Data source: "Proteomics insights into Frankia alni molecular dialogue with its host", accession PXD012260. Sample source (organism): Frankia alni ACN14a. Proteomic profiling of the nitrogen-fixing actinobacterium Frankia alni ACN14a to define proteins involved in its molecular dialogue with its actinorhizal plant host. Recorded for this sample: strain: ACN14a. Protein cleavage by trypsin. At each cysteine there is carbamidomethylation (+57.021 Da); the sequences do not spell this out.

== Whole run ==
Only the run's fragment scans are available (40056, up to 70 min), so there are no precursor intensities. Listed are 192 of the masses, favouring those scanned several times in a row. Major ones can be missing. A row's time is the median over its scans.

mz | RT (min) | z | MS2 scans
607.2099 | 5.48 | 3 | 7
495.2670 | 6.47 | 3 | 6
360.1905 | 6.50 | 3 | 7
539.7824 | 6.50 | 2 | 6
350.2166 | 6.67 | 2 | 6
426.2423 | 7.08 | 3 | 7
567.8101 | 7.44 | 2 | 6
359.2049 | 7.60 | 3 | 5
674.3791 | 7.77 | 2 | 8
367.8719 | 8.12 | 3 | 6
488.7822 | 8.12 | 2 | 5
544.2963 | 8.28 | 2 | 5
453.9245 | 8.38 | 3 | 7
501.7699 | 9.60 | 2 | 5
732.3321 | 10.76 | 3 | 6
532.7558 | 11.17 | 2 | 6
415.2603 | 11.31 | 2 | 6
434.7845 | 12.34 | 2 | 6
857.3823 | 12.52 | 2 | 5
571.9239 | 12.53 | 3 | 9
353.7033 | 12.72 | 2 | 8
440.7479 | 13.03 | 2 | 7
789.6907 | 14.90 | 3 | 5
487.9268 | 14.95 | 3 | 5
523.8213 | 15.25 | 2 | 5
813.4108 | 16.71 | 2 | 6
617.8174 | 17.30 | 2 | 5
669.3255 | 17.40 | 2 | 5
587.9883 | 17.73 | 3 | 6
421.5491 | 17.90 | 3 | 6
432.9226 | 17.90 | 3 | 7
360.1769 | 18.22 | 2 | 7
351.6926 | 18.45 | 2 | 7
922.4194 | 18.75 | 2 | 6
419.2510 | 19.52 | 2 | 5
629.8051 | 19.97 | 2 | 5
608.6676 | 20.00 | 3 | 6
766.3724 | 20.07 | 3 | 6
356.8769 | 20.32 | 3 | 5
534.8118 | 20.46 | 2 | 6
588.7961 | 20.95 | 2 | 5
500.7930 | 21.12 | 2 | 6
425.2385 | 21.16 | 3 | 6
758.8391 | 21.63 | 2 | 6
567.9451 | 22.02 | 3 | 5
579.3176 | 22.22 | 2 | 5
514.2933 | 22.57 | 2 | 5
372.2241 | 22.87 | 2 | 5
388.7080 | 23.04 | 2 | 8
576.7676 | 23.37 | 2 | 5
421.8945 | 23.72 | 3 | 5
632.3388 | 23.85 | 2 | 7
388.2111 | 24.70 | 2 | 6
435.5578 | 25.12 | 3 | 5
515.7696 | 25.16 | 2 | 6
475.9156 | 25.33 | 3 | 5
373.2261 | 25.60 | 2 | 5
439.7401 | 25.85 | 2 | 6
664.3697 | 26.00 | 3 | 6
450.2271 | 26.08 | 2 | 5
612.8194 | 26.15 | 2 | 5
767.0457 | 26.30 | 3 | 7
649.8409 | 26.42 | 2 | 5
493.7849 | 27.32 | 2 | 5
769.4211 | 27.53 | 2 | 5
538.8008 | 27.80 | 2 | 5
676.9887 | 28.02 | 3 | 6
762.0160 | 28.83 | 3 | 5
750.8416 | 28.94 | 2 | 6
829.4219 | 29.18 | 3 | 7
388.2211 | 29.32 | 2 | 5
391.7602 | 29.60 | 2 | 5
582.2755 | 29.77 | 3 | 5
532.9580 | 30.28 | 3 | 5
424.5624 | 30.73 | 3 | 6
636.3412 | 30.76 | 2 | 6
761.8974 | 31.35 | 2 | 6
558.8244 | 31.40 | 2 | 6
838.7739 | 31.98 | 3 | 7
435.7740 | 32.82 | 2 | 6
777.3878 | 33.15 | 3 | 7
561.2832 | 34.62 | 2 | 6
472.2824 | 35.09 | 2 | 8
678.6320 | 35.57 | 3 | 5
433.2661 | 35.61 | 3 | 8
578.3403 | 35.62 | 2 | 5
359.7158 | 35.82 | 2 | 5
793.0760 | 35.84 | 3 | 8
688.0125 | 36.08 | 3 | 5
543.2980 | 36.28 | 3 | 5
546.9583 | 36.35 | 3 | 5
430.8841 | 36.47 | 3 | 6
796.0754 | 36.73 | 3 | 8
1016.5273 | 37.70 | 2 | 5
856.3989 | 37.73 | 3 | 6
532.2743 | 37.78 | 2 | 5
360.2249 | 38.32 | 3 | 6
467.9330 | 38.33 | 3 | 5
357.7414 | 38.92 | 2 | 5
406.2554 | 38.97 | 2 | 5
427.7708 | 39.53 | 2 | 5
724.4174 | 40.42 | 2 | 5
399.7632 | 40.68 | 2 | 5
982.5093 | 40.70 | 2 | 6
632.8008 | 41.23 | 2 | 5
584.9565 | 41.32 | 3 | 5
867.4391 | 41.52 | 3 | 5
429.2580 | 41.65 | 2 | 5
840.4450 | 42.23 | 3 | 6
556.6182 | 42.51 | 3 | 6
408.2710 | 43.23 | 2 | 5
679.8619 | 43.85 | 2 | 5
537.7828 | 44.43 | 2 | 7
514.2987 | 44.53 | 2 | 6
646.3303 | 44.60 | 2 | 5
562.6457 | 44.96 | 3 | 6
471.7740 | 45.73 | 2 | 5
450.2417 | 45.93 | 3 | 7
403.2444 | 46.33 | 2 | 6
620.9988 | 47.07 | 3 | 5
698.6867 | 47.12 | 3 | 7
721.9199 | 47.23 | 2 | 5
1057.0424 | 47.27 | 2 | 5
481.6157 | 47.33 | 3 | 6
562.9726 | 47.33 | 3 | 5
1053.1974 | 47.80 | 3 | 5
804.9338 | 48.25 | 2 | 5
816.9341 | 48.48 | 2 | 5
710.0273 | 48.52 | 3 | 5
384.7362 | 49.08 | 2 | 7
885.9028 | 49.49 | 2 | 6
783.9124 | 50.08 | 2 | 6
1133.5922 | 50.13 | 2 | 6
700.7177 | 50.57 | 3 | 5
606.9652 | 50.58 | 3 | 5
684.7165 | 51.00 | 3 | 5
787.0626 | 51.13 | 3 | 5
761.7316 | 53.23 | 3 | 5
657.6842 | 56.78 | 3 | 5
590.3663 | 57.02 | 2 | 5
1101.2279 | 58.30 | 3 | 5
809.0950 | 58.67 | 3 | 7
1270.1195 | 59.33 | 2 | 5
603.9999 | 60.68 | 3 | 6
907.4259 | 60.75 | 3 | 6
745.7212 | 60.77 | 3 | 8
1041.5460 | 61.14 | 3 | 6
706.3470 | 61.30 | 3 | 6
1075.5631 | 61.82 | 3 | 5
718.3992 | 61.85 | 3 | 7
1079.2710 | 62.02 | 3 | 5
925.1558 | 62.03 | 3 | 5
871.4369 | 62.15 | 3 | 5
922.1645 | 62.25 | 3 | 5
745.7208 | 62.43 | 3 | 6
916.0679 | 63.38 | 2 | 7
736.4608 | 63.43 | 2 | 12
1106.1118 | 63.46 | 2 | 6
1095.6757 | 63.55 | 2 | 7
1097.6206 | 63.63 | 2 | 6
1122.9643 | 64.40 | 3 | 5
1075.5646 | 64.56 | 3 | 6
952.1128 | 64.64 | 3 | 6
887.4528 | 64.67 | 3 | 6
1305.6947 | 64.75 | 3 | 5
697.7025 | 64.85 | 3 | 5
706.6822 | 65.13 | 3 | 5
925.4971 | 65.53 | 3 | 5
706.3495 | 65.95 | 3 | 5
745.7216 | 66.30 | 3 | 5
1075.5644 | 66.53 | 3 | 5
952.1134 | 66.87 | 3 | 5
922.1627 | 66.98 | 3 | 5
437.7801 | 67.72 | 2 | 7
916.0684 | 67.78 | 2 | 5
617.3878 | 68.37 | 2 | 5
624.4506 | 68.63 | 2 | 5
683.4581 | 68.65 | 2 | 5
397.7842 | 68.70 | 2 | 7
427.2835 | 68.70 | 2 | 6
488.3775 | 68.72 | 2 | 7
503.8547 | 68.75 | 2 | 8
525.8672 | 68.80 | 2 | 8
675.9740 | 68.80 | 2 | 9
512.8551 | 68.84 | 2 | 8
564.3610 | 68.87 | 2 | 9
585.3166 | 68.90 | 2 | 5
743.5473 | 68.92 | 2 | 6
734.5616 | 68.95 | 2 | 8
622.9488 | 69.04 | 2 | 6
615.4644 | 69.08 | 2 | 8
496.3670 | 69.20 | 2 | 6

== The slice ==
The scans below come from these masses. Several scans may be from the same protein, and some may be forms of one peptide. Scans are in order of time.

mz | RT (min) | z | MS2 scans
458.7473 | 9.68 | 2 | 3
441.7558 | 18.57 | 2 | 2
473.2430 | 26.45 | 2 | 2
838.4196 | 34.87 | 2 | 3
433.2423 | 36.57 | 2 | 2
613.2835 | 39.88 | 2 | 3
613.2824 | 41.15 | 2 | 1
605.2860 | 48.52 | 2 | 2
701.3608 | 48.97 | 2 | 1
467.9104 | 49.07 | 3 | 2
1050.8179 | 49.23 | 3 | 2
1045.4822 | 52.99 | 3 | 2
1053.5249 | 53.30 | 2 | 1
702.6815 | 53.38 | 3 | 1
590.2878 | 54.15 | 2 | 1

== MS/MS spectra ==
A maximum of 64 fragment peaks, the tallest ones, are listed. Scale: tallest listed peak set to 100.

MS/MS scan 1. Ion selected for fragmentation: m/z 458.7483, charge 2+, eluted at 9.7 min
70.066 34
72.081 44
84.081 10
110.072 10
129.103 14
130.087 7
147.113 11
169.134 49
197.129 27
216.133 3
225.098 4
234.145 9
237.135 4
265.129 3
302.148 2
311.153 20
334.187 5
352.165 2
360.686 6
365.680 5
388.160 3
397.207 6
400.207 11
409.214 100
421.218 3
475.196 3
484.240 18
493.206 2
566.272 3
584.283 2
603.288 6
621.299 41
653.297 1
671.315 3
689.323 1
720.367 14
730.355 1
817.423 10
Top candidate: VPVHSYSK - very strong
From: Catalase (katA, Q0RKZ4)
Peak labels: 147.11 (y1), 234.15 (y2), 397.21 (y3), 484.24 (y4), 621.30 (y5), 311.15 (y5^2), 720.37 (y6), 360.69 (y6^2), 817.42 (y7), 409.21 (y7^2), 197.13 (b2), 129.10 (y1-18), 130.09 (y1-17), 216.13 (y2-18), 603.29 (y5-18), 302.15 (y5-18^2), 400.21 (y7-18^2), 169.13 (a2), 225.10 (int HS), 237.14 (int VH), 334.19 (int PVH), 388.16 (int HSY), 421.22 (int PVHS), 475.20 (int HSYS), 584.28 (int PVHSY), 671.32 (int PVHSYS), 70.07 (imm(P)), 72.08 (imm(V)), 84.08 (imm(K-17)), 110.07 (imm(H))

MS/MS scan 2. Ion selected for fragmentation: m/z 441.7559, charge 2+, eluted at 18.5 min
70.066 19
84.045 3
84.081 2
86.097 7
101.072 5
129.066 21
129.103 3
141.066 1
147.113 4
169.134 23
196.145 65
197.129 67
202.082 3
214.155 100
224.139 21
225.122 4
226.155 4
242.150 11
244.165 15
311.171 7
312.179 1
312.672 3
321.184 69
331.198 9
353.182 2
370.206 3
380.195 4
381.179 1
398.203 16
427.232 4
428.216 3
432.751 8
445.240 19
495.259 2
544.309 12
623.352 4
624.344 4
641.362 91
Top candidate: QIPVNSPK - very strong
From: Catalase (katA, Q0RKZ4)
Peak labels: 147.11 (y1), 244.17 (y2), 331.20 (y3), 445.24 (y4), 544.31 (y5), 641.36 (y6), 321.18 (y6^2), 242.15 (b2), 129.10 (y1-18), 226.16 (y2-18), 427.23 (y4-18), 428.22 (y4-17), 623.35 (y6-18), 312.18 (y6-18^2), 312.67 (y6-17^2), 224.14 (b2-18), 225.12 (b2-17), 101.07 (a1), 214.16 (a2), 432.75 (parent-18^2), 169.13 (int PV-28), 197.13 (int PV), 202.08 (int NS), 311.17 (int PVN), 398.20 (int PVNS), 495.26 (int PVNSP), 70.07 (imm(P)), 84.05 (imm(Q-17)), 84.08 (imm(K-17)), 86.10 (imm(L/I))

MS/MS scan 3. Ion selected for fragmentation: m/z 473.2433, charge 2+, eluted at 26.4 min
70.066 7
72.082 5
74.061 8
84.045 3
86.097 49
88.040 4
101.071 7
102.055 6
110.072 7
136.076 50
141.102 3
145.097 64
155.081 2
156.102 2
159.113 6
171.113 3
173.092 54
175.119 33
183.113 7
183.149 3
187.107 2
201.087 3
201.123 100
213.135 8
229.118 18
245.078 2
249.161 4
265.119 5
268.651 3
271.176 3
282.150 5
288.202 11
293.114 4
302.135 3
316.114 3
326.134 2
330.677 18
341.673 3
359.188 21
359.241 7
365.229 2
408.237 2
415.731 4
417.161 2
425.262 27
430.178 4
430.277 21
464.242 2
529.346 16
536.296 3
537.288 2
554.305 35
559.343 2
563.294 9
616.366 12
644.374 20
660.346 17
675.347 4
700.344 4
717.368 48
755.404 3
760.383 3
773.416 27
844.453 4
Top candidate: DLYEHIR - very strong
From: Catalase (katA, Q0RKZ4)
Peak labels: 175.12 (y1), 288.20 (y2), 425.26 (y3), 554.31 (y4), 717.37 (y5), 359.19 (y5^2), 415.73 (y6^2), 229.12 (b2), 271.18 (y2-17), 408.24 (y3-17), 536.30 (y4-18), 268.65 (y4-18^2), 700.34 (y5-17), 88.04 (a1), 201.12 (a2), 464.24 (parent-18^2), 265.12 (int YE-28), 293.11 (int YE), 84.05 (imm(E-18)), 86.10 (imm(L/I)), 102.06 (imm(E)), 110.07 (imm(H)), 136.08 (imm(Y))
Further peaks fit a co-eluting peptide: TAEDVAALR [z=2] - 173.09 (b2), 302.14 (b3), 359.24 (y3), 417.16 (b4), 430.28 (y4), 529.35 (y5), 644.37 (y6), 773.42 (y7), 844.45 (y8)

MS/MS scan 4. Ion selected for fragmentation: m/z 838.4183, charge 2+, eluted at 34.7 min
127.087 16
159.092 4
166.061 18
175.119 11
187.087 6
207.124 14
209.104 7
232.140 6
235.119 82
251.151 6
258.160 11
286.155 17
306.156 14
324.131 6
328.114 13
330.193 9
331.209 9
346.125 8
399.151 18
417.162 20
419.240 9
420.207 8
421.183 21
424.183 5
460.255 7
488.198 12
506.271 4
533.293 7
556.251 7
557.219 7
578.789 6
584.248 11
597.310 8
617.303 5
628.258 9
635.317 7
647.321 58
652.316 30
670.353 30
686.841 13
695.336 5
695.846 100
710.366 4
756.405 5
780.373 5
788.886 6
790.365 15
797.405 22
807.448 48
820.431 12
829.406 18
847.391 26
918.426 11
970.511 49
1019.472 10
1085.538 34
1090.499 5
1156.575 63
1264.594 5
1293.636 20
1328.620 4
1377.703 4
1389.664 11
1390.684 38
Top candidate: VWPHADYPLHEVGR - very strong
From: Catalase (katA, Q0RKZ4)
Peak labels: 175.12 (y1), 232.14 (y2), 331.21 (y3), 460.26 (y4), 597.31 (y5), 807.45 (y7), 970.51 (y8), 1085.54 (y9), 1156.58 (y10), 578.79 (y10^2), 1293.64 (y11), 647.32 (y11^2), 1390.68 (y12), 695.85 (y12^2), 788.89 (y13^2), 286.16 (b2), 686.84 (y12-18^2), 780.37 (y13-17^2), 258.16 (a2), 207.12 (int PH-28), 209.10 (int HA), 235.12 (int PH), 251.15 (int LH), 306.16 (int PHA), 324.13 (int HAD), 421.18 (int PHAD), 584.25 (int PHADY), 159.09 (imm(W))

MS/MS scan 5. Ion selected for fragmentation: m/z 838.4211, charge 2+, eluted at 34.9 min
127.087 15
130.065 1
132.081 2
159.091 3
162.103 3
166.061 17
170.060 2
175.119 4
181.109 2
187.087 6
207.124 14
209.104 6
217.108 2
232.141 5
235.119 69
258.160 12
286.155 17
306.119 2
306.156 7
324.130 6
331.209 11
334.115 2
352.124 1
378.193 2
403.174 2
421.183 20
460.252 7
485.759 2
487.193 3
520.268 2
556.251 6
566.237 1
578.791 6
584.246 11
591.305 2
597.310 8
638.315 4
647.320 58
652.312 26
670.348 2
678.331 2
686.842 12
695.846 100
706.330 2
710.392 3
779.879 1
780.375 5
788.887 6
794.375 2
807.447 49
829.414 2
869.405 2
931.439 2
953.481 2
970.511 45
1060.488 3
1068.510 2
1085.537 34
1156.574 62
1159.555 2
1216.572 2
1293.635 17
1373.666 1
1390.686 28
Same precursor as scan 4 and at about the same time. The peaks in common include scan 4's y9, y10, y10^2, y11, y11^2, y12, y12^2 and y13^2.
Top candidate: VWPHADYPLHEVGR - very strong
From: Catalase (katA, Q0RKZ4)
Peak labels: 175.12 (y1), 232.14 (y2), 331.21 (y3), 460.25 (y4), 597.31 (y5), 710.39 (y6), 807.45 (y7), 970.51 (y8), 485.76 (y8^2), 1085.54 (y9), 1156.57 (y10), 578.79 (y10^2), 1293.64 (y11), 647.32 (y11^2), 1390.69 (y12), 695.85 (y12^2), 788.89 (y13^2), 286.16 (b2), 520.27 (b4), 591.31 (b5), 706.33 (b6), 953.48 (y8-17), 1068.51 (y9-17), 638.32 (y11-18^2), 1373.67 (y12-17), 686.84 (y12-18^2), 779.88 (y13-18^2), 780.38 (y13-17^2), 258.16 (a2), 829.41 (parent-18^2), 181.11 (int HA-28), 207.12 (int PH-28), 209.10 (int HA), 235.12 (int PH), 306.16 (int PHA), 324.13 (int HAD), 421.18 (int PHAD), 487.19 (int HADY), 584.25 (int PHADY), 159.09 (imm(W))

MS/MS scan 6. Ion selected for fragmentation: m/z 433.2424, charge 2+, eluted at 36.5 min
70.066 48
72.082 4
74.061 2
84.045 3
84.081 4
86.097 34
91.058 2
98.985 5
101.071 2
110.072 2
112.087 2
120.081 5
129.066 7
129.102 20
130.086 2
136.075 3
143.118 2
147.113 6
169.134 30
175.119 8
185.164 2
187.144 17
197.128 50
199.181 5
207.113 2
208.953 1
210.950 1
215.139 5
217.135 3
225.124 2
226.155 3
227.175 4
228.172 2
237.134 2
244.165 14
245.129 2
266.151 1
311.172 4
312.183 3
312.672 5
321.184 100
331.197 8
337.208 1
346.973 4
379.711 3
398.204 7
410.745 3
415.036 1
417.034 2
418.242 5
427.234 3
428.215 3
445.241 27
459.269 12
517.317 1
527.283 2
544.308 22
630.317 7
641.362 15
Against scan 2, this peptide measures about 17.03 Da lighter. Shared peaks include that scan's y1, y2, y3, y4, y5, y6 and y6^2. Shifted by that mass: scan 2's b2 to 225.12.
Top candidate: [Gln->pyro-Glu]-QIPVNSPK - very strong
From: Catalase (katA, Q0RKZ4)
Peak labels: 147.11 (y1), 244.17 (y2), 331.20 (y3), 445.24 (y4), 544.31 (y5), 641.36 (y6), 321.18 (y6^2), 225.12 (b2), 129.10 (y1-18), 130.09 (y1-17), 226.16 (y2-18), 427.23 (y4-18), 428.22 (y4-17), 527.28 (y5-17), 312.67 (y6-17^2), 207.11 (b2-18), 84.05 (a1), 197.13 (a2), 311.17 (int PVN), 398.20 (int PVNS), 70.07 (imm(P)), 72.08 (imm(V)), 84.08 (imm(K-17)), 86.10 (imm(L/I)), 101.07 (imm(Q))

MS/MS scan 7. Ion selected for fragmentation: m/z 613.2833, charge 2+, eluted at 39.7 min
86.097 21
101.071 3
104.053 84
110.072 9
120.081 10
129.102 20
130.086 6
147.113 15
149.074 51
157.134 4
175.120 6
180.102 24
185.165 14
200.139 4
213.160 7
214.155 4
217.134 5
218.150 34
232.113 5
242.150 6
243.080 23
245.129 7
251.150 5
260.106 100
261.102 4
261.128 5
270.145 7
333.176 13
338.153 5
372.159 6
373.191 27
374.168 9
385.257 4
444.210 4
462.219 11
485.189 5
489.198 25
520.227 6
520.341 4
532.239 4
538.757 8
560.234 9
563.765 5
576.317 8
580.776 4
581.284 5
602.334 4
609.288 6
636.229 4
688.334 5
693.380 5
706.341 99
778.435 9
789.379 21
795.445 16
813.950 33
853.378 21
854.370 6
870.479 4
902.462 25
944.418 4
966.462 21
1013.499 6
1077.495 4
Top candidate: MQIM[Oxidation]PFEDAK - very strong
From: Catalase (katA, Q0RKZ4)
Peak labels: 147.11 (y1), 218.15 (y2), 333.18 (y3), 462.22 (y4), 609.29 (y5), 706.34 (y6), 853.38 (y7), 966.46 (y8), 260.11 (b2), 373.19 (b3), 520.23 (b4), 129.10 (y1-18), 130.09 (y1-17), 200.14 (y2-18), 444.21 (y4-18), 688.33 (y6-18), 789.38 (y7-64), 902.46 (y8-64), 1077.50 (y9-17), 538.76 (y9-18^2), 243.08 (b2-17), 944.42 (b8-64), 232.11 (a2), 581.28 (parent-64^2), 214.16 (int QI-28), 217.13 (int PF-28), 242.15 (int QI), 245.13 (int PF), 261.13 (int IM[Oxidation]), 489.20 (int PFED), 560.23 (int PFEDA), 86.10 (imm(L/I)), 101.07 (imm(Q)), 104.05 (imm(M)), 120.08 (imm(F))

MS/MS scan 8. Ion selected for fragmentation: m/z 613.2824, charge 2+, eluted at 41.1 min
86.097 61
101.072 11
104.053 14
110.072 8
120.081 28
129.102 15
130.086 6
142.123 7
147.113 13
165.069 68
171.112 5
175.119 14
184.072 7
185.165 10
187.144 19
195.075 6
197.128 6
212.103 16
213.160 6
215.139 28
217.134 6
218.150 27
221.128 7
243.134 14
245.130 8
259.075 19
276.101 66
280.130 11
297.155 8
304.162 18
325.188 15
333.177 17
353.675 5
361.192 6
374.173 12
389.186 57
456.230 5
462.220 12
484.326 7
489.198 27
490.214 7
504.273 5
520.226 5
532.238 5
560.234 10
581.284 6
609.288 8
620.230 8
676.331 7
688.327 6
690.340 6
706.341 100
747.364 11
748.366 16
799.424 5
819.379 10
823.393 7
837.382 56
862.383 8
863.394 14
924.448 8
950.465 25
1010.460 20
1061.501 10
The same precursor as scan 7. A modification may sit on another residue here, which would move the fragments between the two sites. The peaks in common include that scan's b4, y1, y2, y3, y4, y5 and y6.
Top candidate: M[Oxidation]QIMPFEDAK - very strong
From: Catalase (katA, Q0RKZ4)
Peak labels: 147.11 (y1), 218.15 (y2), 333.18 (y3), 462.22 (y4), 609.29 (y5), 706.34 (y6), 353.68 (y6^2), 837.38 (y7), 950.47 (y8), 276.10 (b2), 389.19 (b3), 520.23 (b4), 129.10 (y1-18), 130.09 (y1-17), 688.33 (y6-18), 819.38 (y7-18), 1061.50 (y9-17), 212.10 (b2-64), 259.08 (b2-17), 325.19 (b3-64), 456.23 (b4-64), 361.19 (a3), 581.28 (parent-64^2), 245.13 (int IM), 374.17 (int PFE), 489.20 (int PFED), 560.23 (int PFEDA), 86.10 (imm(L/I)), 101.07 (imm(Q)), 104.05 (imm(M)), 120.08 (imm(F))

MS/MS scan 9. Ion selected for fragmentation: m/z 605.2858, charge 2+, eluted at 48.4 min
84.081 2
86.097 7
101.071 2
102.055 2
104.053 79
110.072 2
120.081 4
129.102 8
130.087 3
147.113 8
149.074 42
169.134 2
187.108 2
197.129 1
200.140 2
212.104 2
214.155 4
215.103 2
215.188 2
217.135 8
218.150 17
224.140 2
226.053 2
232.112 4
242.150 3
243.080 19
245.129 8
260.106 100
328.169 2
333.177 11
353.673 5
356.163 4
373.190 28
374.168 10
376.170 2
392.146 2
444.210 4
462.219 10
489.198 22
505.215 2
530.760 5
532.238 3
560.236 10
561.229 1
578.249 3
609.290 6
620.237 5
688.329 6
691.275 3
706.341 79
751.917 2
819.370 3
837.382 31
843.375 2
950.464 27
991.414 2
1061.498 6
Compared with scan 8, the neutral mass is about 15.99 Da lighter. The peaks in common include scan 8's y2, y3, y4, y5, y6, y6^2, y7 and y8. Shifted by that mass: scan 8's b2 to 260.11, b3 to 373.19.
Top candidate: MQIMPFEDAK - very strong
From: Catalase (katA, Q0RKZ4)
Peak labels: 147.11 (y1), 218.15 (y2), 333.18 (y3), 462.22 (y4), 609.29 (y5), 706.34 (y6), 353.67 (y6^2), 837.38 (y7), 950.46 (y8), 260.11 (b2), 373.19 (b3), 129.10 (y1-18), 130.09 (y1-17), 200.14 (y2-18), 444.21 (y4-18), 688.33 (y6-18), 819.37 (y7-18), 1061.50 (y9-17), 530.76 (y9-18^2), 243.08 (b2-17), 356.16 (b3-17), 232.11 (a2), 214.16 (int QI-28), 217.14 (int PF-28), 242.15 (int QI), 245.13 (int PF), 374.17 (int PFE), 376.17 (int MPF), 392.15 (int FED), 489.20 (int PFED), 505.22 (int MPFE), 560.24 (int PFEDA), 84.08 (imm(K-17)), 86.10 (imm(L/I)), 101.07 (imm(Q)), 102.06 (imm(E)), 104.05 (imm(M)), 120.08 (imm(F))

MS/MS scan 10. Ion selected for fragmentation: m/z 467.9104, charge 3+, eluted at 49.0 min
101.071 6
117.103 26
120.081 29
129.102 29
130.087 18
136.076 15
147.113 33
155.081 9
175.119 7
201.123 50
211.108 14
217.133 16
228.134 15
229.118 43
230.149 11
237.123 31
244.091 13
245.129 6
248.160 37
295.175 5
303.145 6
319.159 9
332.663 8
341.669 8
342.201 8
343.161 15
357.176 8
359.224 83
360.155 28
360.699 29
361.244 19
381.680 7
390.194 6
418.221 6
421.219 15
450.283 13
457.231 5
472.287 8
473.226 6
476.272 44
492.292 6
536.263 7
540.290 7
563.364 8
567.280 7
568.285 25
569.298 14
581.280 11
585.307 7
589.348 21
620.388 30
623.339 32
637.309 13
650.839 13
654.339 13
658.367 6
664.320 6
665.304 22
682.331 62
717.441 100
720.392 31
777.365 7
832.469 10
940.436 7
Top candidate: TYRFNPFDLTK - very strong
From: Catalase (katA, Q0RKZ4)
Peak labels: 147.11 (y1), 248.16 (y2), 361.24 (y3), 476.27 (y4), 623.34 (y5), 720.39 (y6), 360.70 (y6^2), 650.84 (y10^2), 421.22 (b3), 568.29 (b4), 682.33 (b5), 341.67 (b5^2), 390.19 (b6^2), 129.10 (y1-18), 130.09 (y1-17), 230.15 (y2-18), 664.32 (b5-18), 665.30 (b5-17), 332.66 (b5-18^2), 381.68 (b6-17^2), 237.12 (a2), 540.29 (a4), 654.34 (a5), 201.12 (int DL-28), 217.13 (int PF-28), 229.12 (int DL), 245.13 (int PF), 360.16 (int PFD), 418.22 (int RFN), 581.28 (int YRFN), 120.08 (imm(F)), 136.08 (imm(Y))
Further peaks fit a co-eluting peptide: VQDLLDPGIFRK [z=3] - 228.13 (b2), 343.16 (b3), 450.28 (y3), 563.36 (y4), 620.39 (y5), 717.44 (y6), 832.47 (y7)

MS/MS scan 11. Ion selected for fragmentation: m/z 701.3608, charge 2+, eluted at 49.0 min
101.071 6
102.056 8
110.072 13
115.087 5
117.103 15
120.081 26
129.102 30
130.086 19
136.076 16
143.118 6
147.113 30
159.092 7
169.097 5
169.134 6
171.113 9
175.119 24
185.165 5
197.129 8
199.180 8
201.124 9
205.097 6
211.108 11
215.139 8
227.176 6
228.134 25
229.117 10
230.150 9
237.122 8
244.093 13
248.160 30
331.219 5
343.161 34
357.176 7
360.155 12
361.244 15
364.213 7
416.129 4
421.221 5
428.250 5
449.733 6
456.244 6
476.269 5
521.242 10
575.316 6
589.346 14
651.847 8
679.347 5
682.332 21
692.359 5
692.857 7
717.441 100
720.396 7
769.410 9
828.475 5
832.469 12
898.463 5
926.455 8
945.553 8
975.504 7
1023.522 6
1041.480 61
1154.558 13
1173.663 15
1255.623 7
Same neutral mass as scan 10, in a different charge state and at about the same time. Shared peaks include that scan's b3, b5, y1, y2, y3, y4 and y6.
Top candidate: TYRFNPFDLTK - very strong
From: Catalase (katA, Q0RKZ4)
Peak labels: 147.11 (y1), 248.16 (y2), 361.24 (y3), 476.27 (y4), 720.40 (y6), 421.22 (b3), 682.33 (b5), 926.46 (b7), 1041.48 (b8), 521.24 (b8^2), 1154.56 (b9), 1255.62 (b10), 129.10 (y1-18), 130.09 (y1-17), 230.15 (y2-18), 237.12 (a2), 898.46 (a7), 692.36 (parent-18^2), 692.86 (parent-17^2), 360.16 (int PFD), 120.08 (imm(F)), 136.08 (imm(Y))
Further peaks fit a co-eluting peptide: VQDLLDPGIFRK [z=2] - 228.13 (b2), 343.16 (b3), 456.24 (b4), 717.44 (y6), 832.47 (y7), 945.55 (y8), 1173.66 (y10)

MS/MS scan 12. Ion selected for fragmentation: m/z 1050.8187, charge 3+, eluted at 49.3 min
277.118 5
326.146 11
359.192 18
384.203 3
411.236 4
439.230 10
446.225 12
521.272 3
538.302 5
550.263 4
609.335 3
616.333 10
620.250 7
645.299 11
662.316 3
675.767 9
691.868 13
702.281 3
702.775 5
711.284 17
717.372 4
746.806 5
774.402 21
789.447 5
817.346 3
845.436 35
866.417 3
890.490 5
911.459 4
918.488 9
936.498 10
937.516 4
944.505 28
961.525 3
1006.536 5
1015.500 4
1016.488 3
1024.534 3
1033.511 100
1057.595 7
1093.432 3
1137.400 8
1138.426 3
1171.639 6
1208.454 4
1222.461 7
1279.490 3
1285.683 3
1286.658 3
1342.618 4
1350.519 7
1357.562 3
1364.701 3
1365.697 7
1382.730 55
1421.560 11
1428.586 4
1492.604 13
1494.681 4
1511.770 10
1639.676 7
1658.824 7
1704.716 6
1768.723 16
Top candidate: NVSDYHTEM[Oxidation]EQAAFEPNNLVAGTGLSPDK - very strong
From: Catalase (katA, Q0RKZ4)
Peak labels: 359.19 (y3), 446.23 (y4), 616.33 (y6), 717.37 (y7), 774.40 (y8), 845.44 (y9), 944.51 (y10), 1057.60 (y11), 1171.64 (y12), 1285.68 (y13), 1382.73 (y14), 691.87 (y14^2), 1511.77 (y15), 1658.82 (y16), 817.35 (b7), 1093.43 (b9), 1222.46 (b10), 1350.52 (b11), 675.77 (b11^2), 1421.56 (b12), 711.28 (b12^2), 1492.60 (b13), 746.81 (b13^2), 1639.68 (b14), 1768.72 (b15), 1364.70 (y14-18), 1365.70 (y14-17), 1357.56 (b12-64), 702.28 (b12-18^2), 702.78 (b12-17^2), 1704.72 (b15-64), 277.12 (int FE), 326.15 (int PNN), 439.23 (int PNNL), 538.30 (int PNNLV), 609.34 (int PNNLVA)

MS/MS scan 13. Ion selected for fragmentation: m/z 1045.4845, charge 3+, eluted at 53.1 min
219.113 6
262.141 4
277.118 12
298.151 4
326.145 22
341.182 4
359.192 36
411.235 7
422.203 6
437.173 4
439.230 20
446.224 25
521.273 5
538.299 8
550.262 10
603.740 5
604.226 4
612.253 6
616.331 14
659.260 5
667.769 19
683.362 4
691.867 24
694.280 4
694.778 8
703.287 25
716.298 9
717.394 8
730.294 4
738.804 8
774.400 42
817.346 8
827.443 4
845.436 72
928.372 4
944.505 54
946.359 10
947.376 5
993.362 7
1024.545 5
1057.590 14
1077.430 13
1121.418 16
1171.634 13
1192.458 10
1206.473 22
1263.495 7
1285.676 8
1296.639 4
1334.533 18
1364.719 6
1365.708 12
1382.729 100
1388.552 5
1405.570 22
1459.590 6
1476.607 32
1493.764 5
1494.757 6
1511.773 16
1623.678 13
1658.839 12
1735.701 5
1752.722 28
Relative to scan 12, the neutral mass is about 16.00 Da lighter. Shared peaks include scan 12's y10, y11, y12, y13, y14, y14^2, y15 and y16. Shifted by that mass, divided by the ion's charge: that scan's b9 to 1077.43, b10 to 1206.47, b11 to 1334.53, b11^2 to 667.77, b12 to 1405.57.
Top candidate: NVSDYHTEMEQAAFEPNNLVAGTGLSPDK - very strong
From: Catalase (katA, Q0RKZ4)
Peak labels: 262.14 (y2), 359.19 (y3), 446.22 (y4), 616.33 (y6), 774.40 (y8), 845.44 (y9), 944.51 (y10), 1057.59 (y11), 1171.63 (y12), 1285.68 (y13), 1382.73 (y14), 691.87 (y14^2), 1511.77 (y15), 1658.84 (y16), 716.30 (b6), 817.35 (b7), 1077.43 (b9), 1206.47 (b10), 603.74 (b10^2), 1334.53 (b11), 667.77 (b11^2), 1405.57 (b12), 703.29 (b12^2), 1476.61 (b13), 738.80 (b13^2), 1623.68 (b14), 1752.72 (b15), 341.18 (y3-18), 1364.72 (y14-18), 1365.71 (y14-17), 1493.76 (y15-18), 1494.76 (y15-17), 928.37 (b8-18), 659.26 (b11-17^2), 1388.55 (b12-17), 694.28 (b12-18^2), 694.78 (b12-17^2), 1459.59 (b13-17), 730.29 (b13-17^2), 1735.70 (b15-17), 219.11 (int AF), 277.12 (int FE), 326.15 (int PNN), 439.23 (int PNNL), 538.30 (int PNNLV)

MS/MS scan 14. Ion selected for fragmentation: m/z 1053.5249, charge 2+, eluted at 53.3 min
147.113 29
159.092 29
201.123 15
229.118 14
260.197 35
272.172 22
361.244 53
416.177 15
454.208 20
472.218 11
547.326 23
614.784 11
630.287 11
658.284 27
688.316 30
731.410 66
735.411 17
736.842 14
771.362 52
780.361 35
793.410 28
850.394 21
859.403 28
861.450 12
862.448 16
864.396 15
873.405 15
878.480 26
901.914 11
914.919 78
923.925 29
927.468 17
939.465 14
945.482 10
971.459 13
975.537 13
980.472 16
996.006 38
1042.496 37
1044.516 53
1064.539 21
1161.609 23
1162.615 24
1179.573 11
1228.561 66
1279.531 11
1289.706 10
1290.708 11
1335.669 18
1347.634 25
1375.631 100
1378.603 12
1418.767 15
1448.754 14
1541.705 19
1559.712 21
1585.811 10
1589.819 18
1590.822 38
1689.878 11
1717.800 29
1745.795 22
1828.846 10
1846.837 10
Against scan 3, the neutral mass is about 1160.56 Da heavier. Recurring here: scan 3's b2. Shifted by that mass, divided by the ion's charge: scan 3's y1 to 1335.67 (y11 here), y2 to 1448.75 (y12 here), y3 to 1585.81 (y13 here), y5^2 to 939.47 (y15^2 here), y6^2 to 996.01 (y16^2 here).
Top candidate: DLYEHIRDGEFPSWTLK - strong
From: Catalase (katA, Q0RKZ4)
Peak labels: 147.11 (y1), 260.20 (y2), 361.24 (y3), 547.33 (y4), 731.41 (y6), 878.48 (y7), 1064.54 (y9), 1179.57 (y10), 1335.67 (y11), 1448.75 (y12), 1585.81 (y13), 793.41 (y13^2), 939.47 (y15^2), 996.01 (y16^2), 229.12 (b2), 658.28 (b5), 771.36 (b6), 927.47 (b7), 1042.50 (b8), 1228.56 (b10), 614.78 (b10^2), 1375.63 (b11), 688.32 (b11^2), 736.84 (b12^2), 1559.71 (b13), 780.36 (b13^2), 1745.80 (b14), 873.41 (b14^2), 1846.84 (b15), 923.93 (b15^2), 980.47 (b16^2), 861.45 (y7-17), 1541.71 (b13-18), 864.40 (b14-18^2), 1828.85 (b15-18), 914.92 (b15-18^2), 971.46 (b16-18^2), 201.12 (a2), 630.29 (a5), 1347.63 (a11), 1717.80 (a14), 1044.52 (parent-18^2), 472.22 (int PSWT), 159.09 (imm(W))

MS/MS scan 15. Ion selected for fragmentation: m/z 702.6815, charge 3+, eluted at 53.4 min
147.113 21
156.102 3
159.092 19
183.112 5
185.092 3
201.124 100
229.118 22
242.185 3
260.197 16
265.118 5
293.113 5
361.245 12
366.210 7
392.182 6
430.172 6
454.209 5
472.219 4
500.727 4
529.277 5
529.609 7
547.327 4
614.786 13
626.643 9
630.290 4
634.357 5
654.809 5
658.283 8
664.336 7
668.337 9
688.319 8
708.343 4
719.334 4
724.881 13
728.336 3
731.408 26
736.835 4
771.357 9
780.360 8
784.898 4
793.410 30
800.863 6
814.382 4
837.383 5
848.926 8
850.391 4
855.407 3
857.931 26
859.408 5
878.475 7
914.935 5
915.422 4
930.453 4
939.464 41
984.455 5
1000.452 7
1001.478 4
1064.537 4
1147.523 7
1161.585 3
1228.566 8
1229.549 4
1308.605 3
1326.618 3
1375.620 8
The same neutral mass as scan 14, in a different charge state and at about the same time. Recurring here: that scan's y2, y3, y4, y6, y7, y9, y13^2 and y15^2.
Top candidate: DLYEHIRDGEFPSWTLK - very strong
From: Catalase (katA, Q0RKZ4)
Peak labels: 147.11 (y1), 260.20 (y2), 361.25 (y3), 547.33 (y4), 634.36 (y5), 731.41 (y6), 366.21 (y6^2), 878.48 (y7), 1064.54 (y9), 668.34 (y11^2), 724.88 (y12^2), 793.41 (y13^2), 857.93 (y14^2), 939.46 (y15^2), 626.64 (y15^3), 664.34 (y16^3), 229.12 (b2), 392.18 (b3), 658.28 (b5), 1228.57 (b10), 614.79 (b10^2), 1375.62 (b11), 688.32 (b11^2), 736.84 (b12^2), 780.36 (b13^2), 242.19 (y2-18), 784.90 (y13-17^2), 848.93 (y14-18^2), 930.45 (y15-18^2), 728.34 (b12-17^2), 915.42 (b15-17^2), 201.12 (a2), 630.29 (a5), 185.09 (int PS), 265.12 (int YE-28), 293.11 (int YE), 430.17 (int YEH), 472.22 (int PSWT), 159.09 (imm(W))

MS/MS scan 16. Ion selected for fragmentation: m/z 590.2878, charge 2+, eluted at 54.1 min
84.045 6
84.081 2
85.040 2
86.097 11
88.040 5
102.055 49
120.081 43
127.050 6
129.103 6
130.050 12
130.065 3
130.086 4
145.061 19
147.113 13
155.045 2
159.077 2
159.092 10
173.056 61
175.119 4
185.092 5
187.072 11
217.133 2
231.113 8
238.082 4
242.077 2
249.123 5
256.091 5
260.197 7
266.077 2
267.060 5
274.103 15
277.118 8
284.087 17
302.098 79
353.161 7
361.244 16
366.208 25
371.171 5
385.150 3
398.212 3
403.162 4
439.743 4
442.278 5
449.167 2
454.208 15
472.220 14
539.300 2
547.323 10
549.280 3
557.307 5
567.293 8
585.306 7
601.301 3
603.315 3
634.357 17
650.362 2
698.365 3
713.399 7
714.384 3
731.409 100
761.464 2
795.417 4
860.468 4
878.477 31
Compared with scan 15, the neutral mass is about 926.46 Da lighter. Recurring here: scan 15's y1, y2, y3, y4, y5, y6, y6^2 and y7. Shifted by that mass: scan 15's b10 to 302.10 (b3 here), b11 to 449.17 (b4 here).
Top candidate: DGEFPSWTLK - very strong
From: Catalase (katA, Q0RKZ4)
Peak labels: 147.11 (y1), 260.20 (y2), 361.24 (y3), 547.32 (y4), 634.36 (y5), 731.41 (y6), 366.21 (y6^2), 878.48 (y7), 439.74 (y7^2), 173.06 (b2), 302.10 (b3), 449.17 (b4), 129.10 (y1-18), 130.09 (y1-17), 713.40 (y6-18), 714.38 (y6-17), 860.47 (y7-18), 155.05 (b2-18), 284.09 (b3-18), 88.04 (a1), 145.06 (a2), 274.10 (a3), 159.08 (int GE-28), 185.09 (int PS), 187.07 (int GE), 249.12 (int EF-28), 277.12 (int EF), 353.16 (int PSW-18), 371.17 (int PSW), 472.22 (int PSWT), 585.31 (int PSWTL), 84.05 (imm(E-18)), 84.08 (imm(K-17)), 86.10 (imm(L/I)), 102.06 (imm(E)), 120.08 (imm(F)), 159.09 (imm(W))

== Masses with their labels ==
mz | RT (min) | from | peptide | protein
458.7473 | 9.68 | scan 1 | VPVHSYSK | katA
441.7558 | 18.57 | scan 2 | QIPVNSPK | katA
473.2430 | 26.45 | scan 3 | DLYEHIR | katA
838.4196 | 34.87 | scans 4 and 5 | VWPHADYPLHEVGR | katA
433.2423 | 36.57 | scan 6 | [Gln->pyro-Glu]-QIPVNSPK | katA
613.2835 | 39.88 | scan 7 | MQIM[Oxidation]PFEDAK | katA
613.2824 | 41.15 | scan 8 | M[Oxidation]QIMPFEDAK | katA
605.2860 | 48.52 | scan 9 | MQIMPFEDAK | katA
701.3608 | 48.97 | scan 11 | TYRFNPFDLTK | katA
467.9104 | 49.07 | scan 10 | TYRFNPFDLTK | katA
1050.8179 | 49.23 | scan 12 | NVSDYHTEM[Oxidation]EQAAFEPNNLVAGTGLSPDK | katA
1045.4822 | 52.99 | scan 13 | NVSDYHTEMEQAAFEPNNLVAGTGLSPDK | katA
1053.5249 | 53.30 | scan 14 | DLYEHIRDGEFPSWTLK | katA
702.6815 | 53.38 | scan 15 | DLYEHIRDGEFPSWTLK | katA
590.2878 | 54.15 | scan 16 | DGEFPSWTLK | katA

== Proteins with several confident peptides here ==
- Scans 1, 2, 3, 4, 5, 6, 7, 8, 9, 10, 11, 12, 13, 14, 15 and 16: 9 peptides of Catalase (katA, Q0RKZ4). These scans cover residues 251-302, 308-336 and 359-374 of its 513 residues.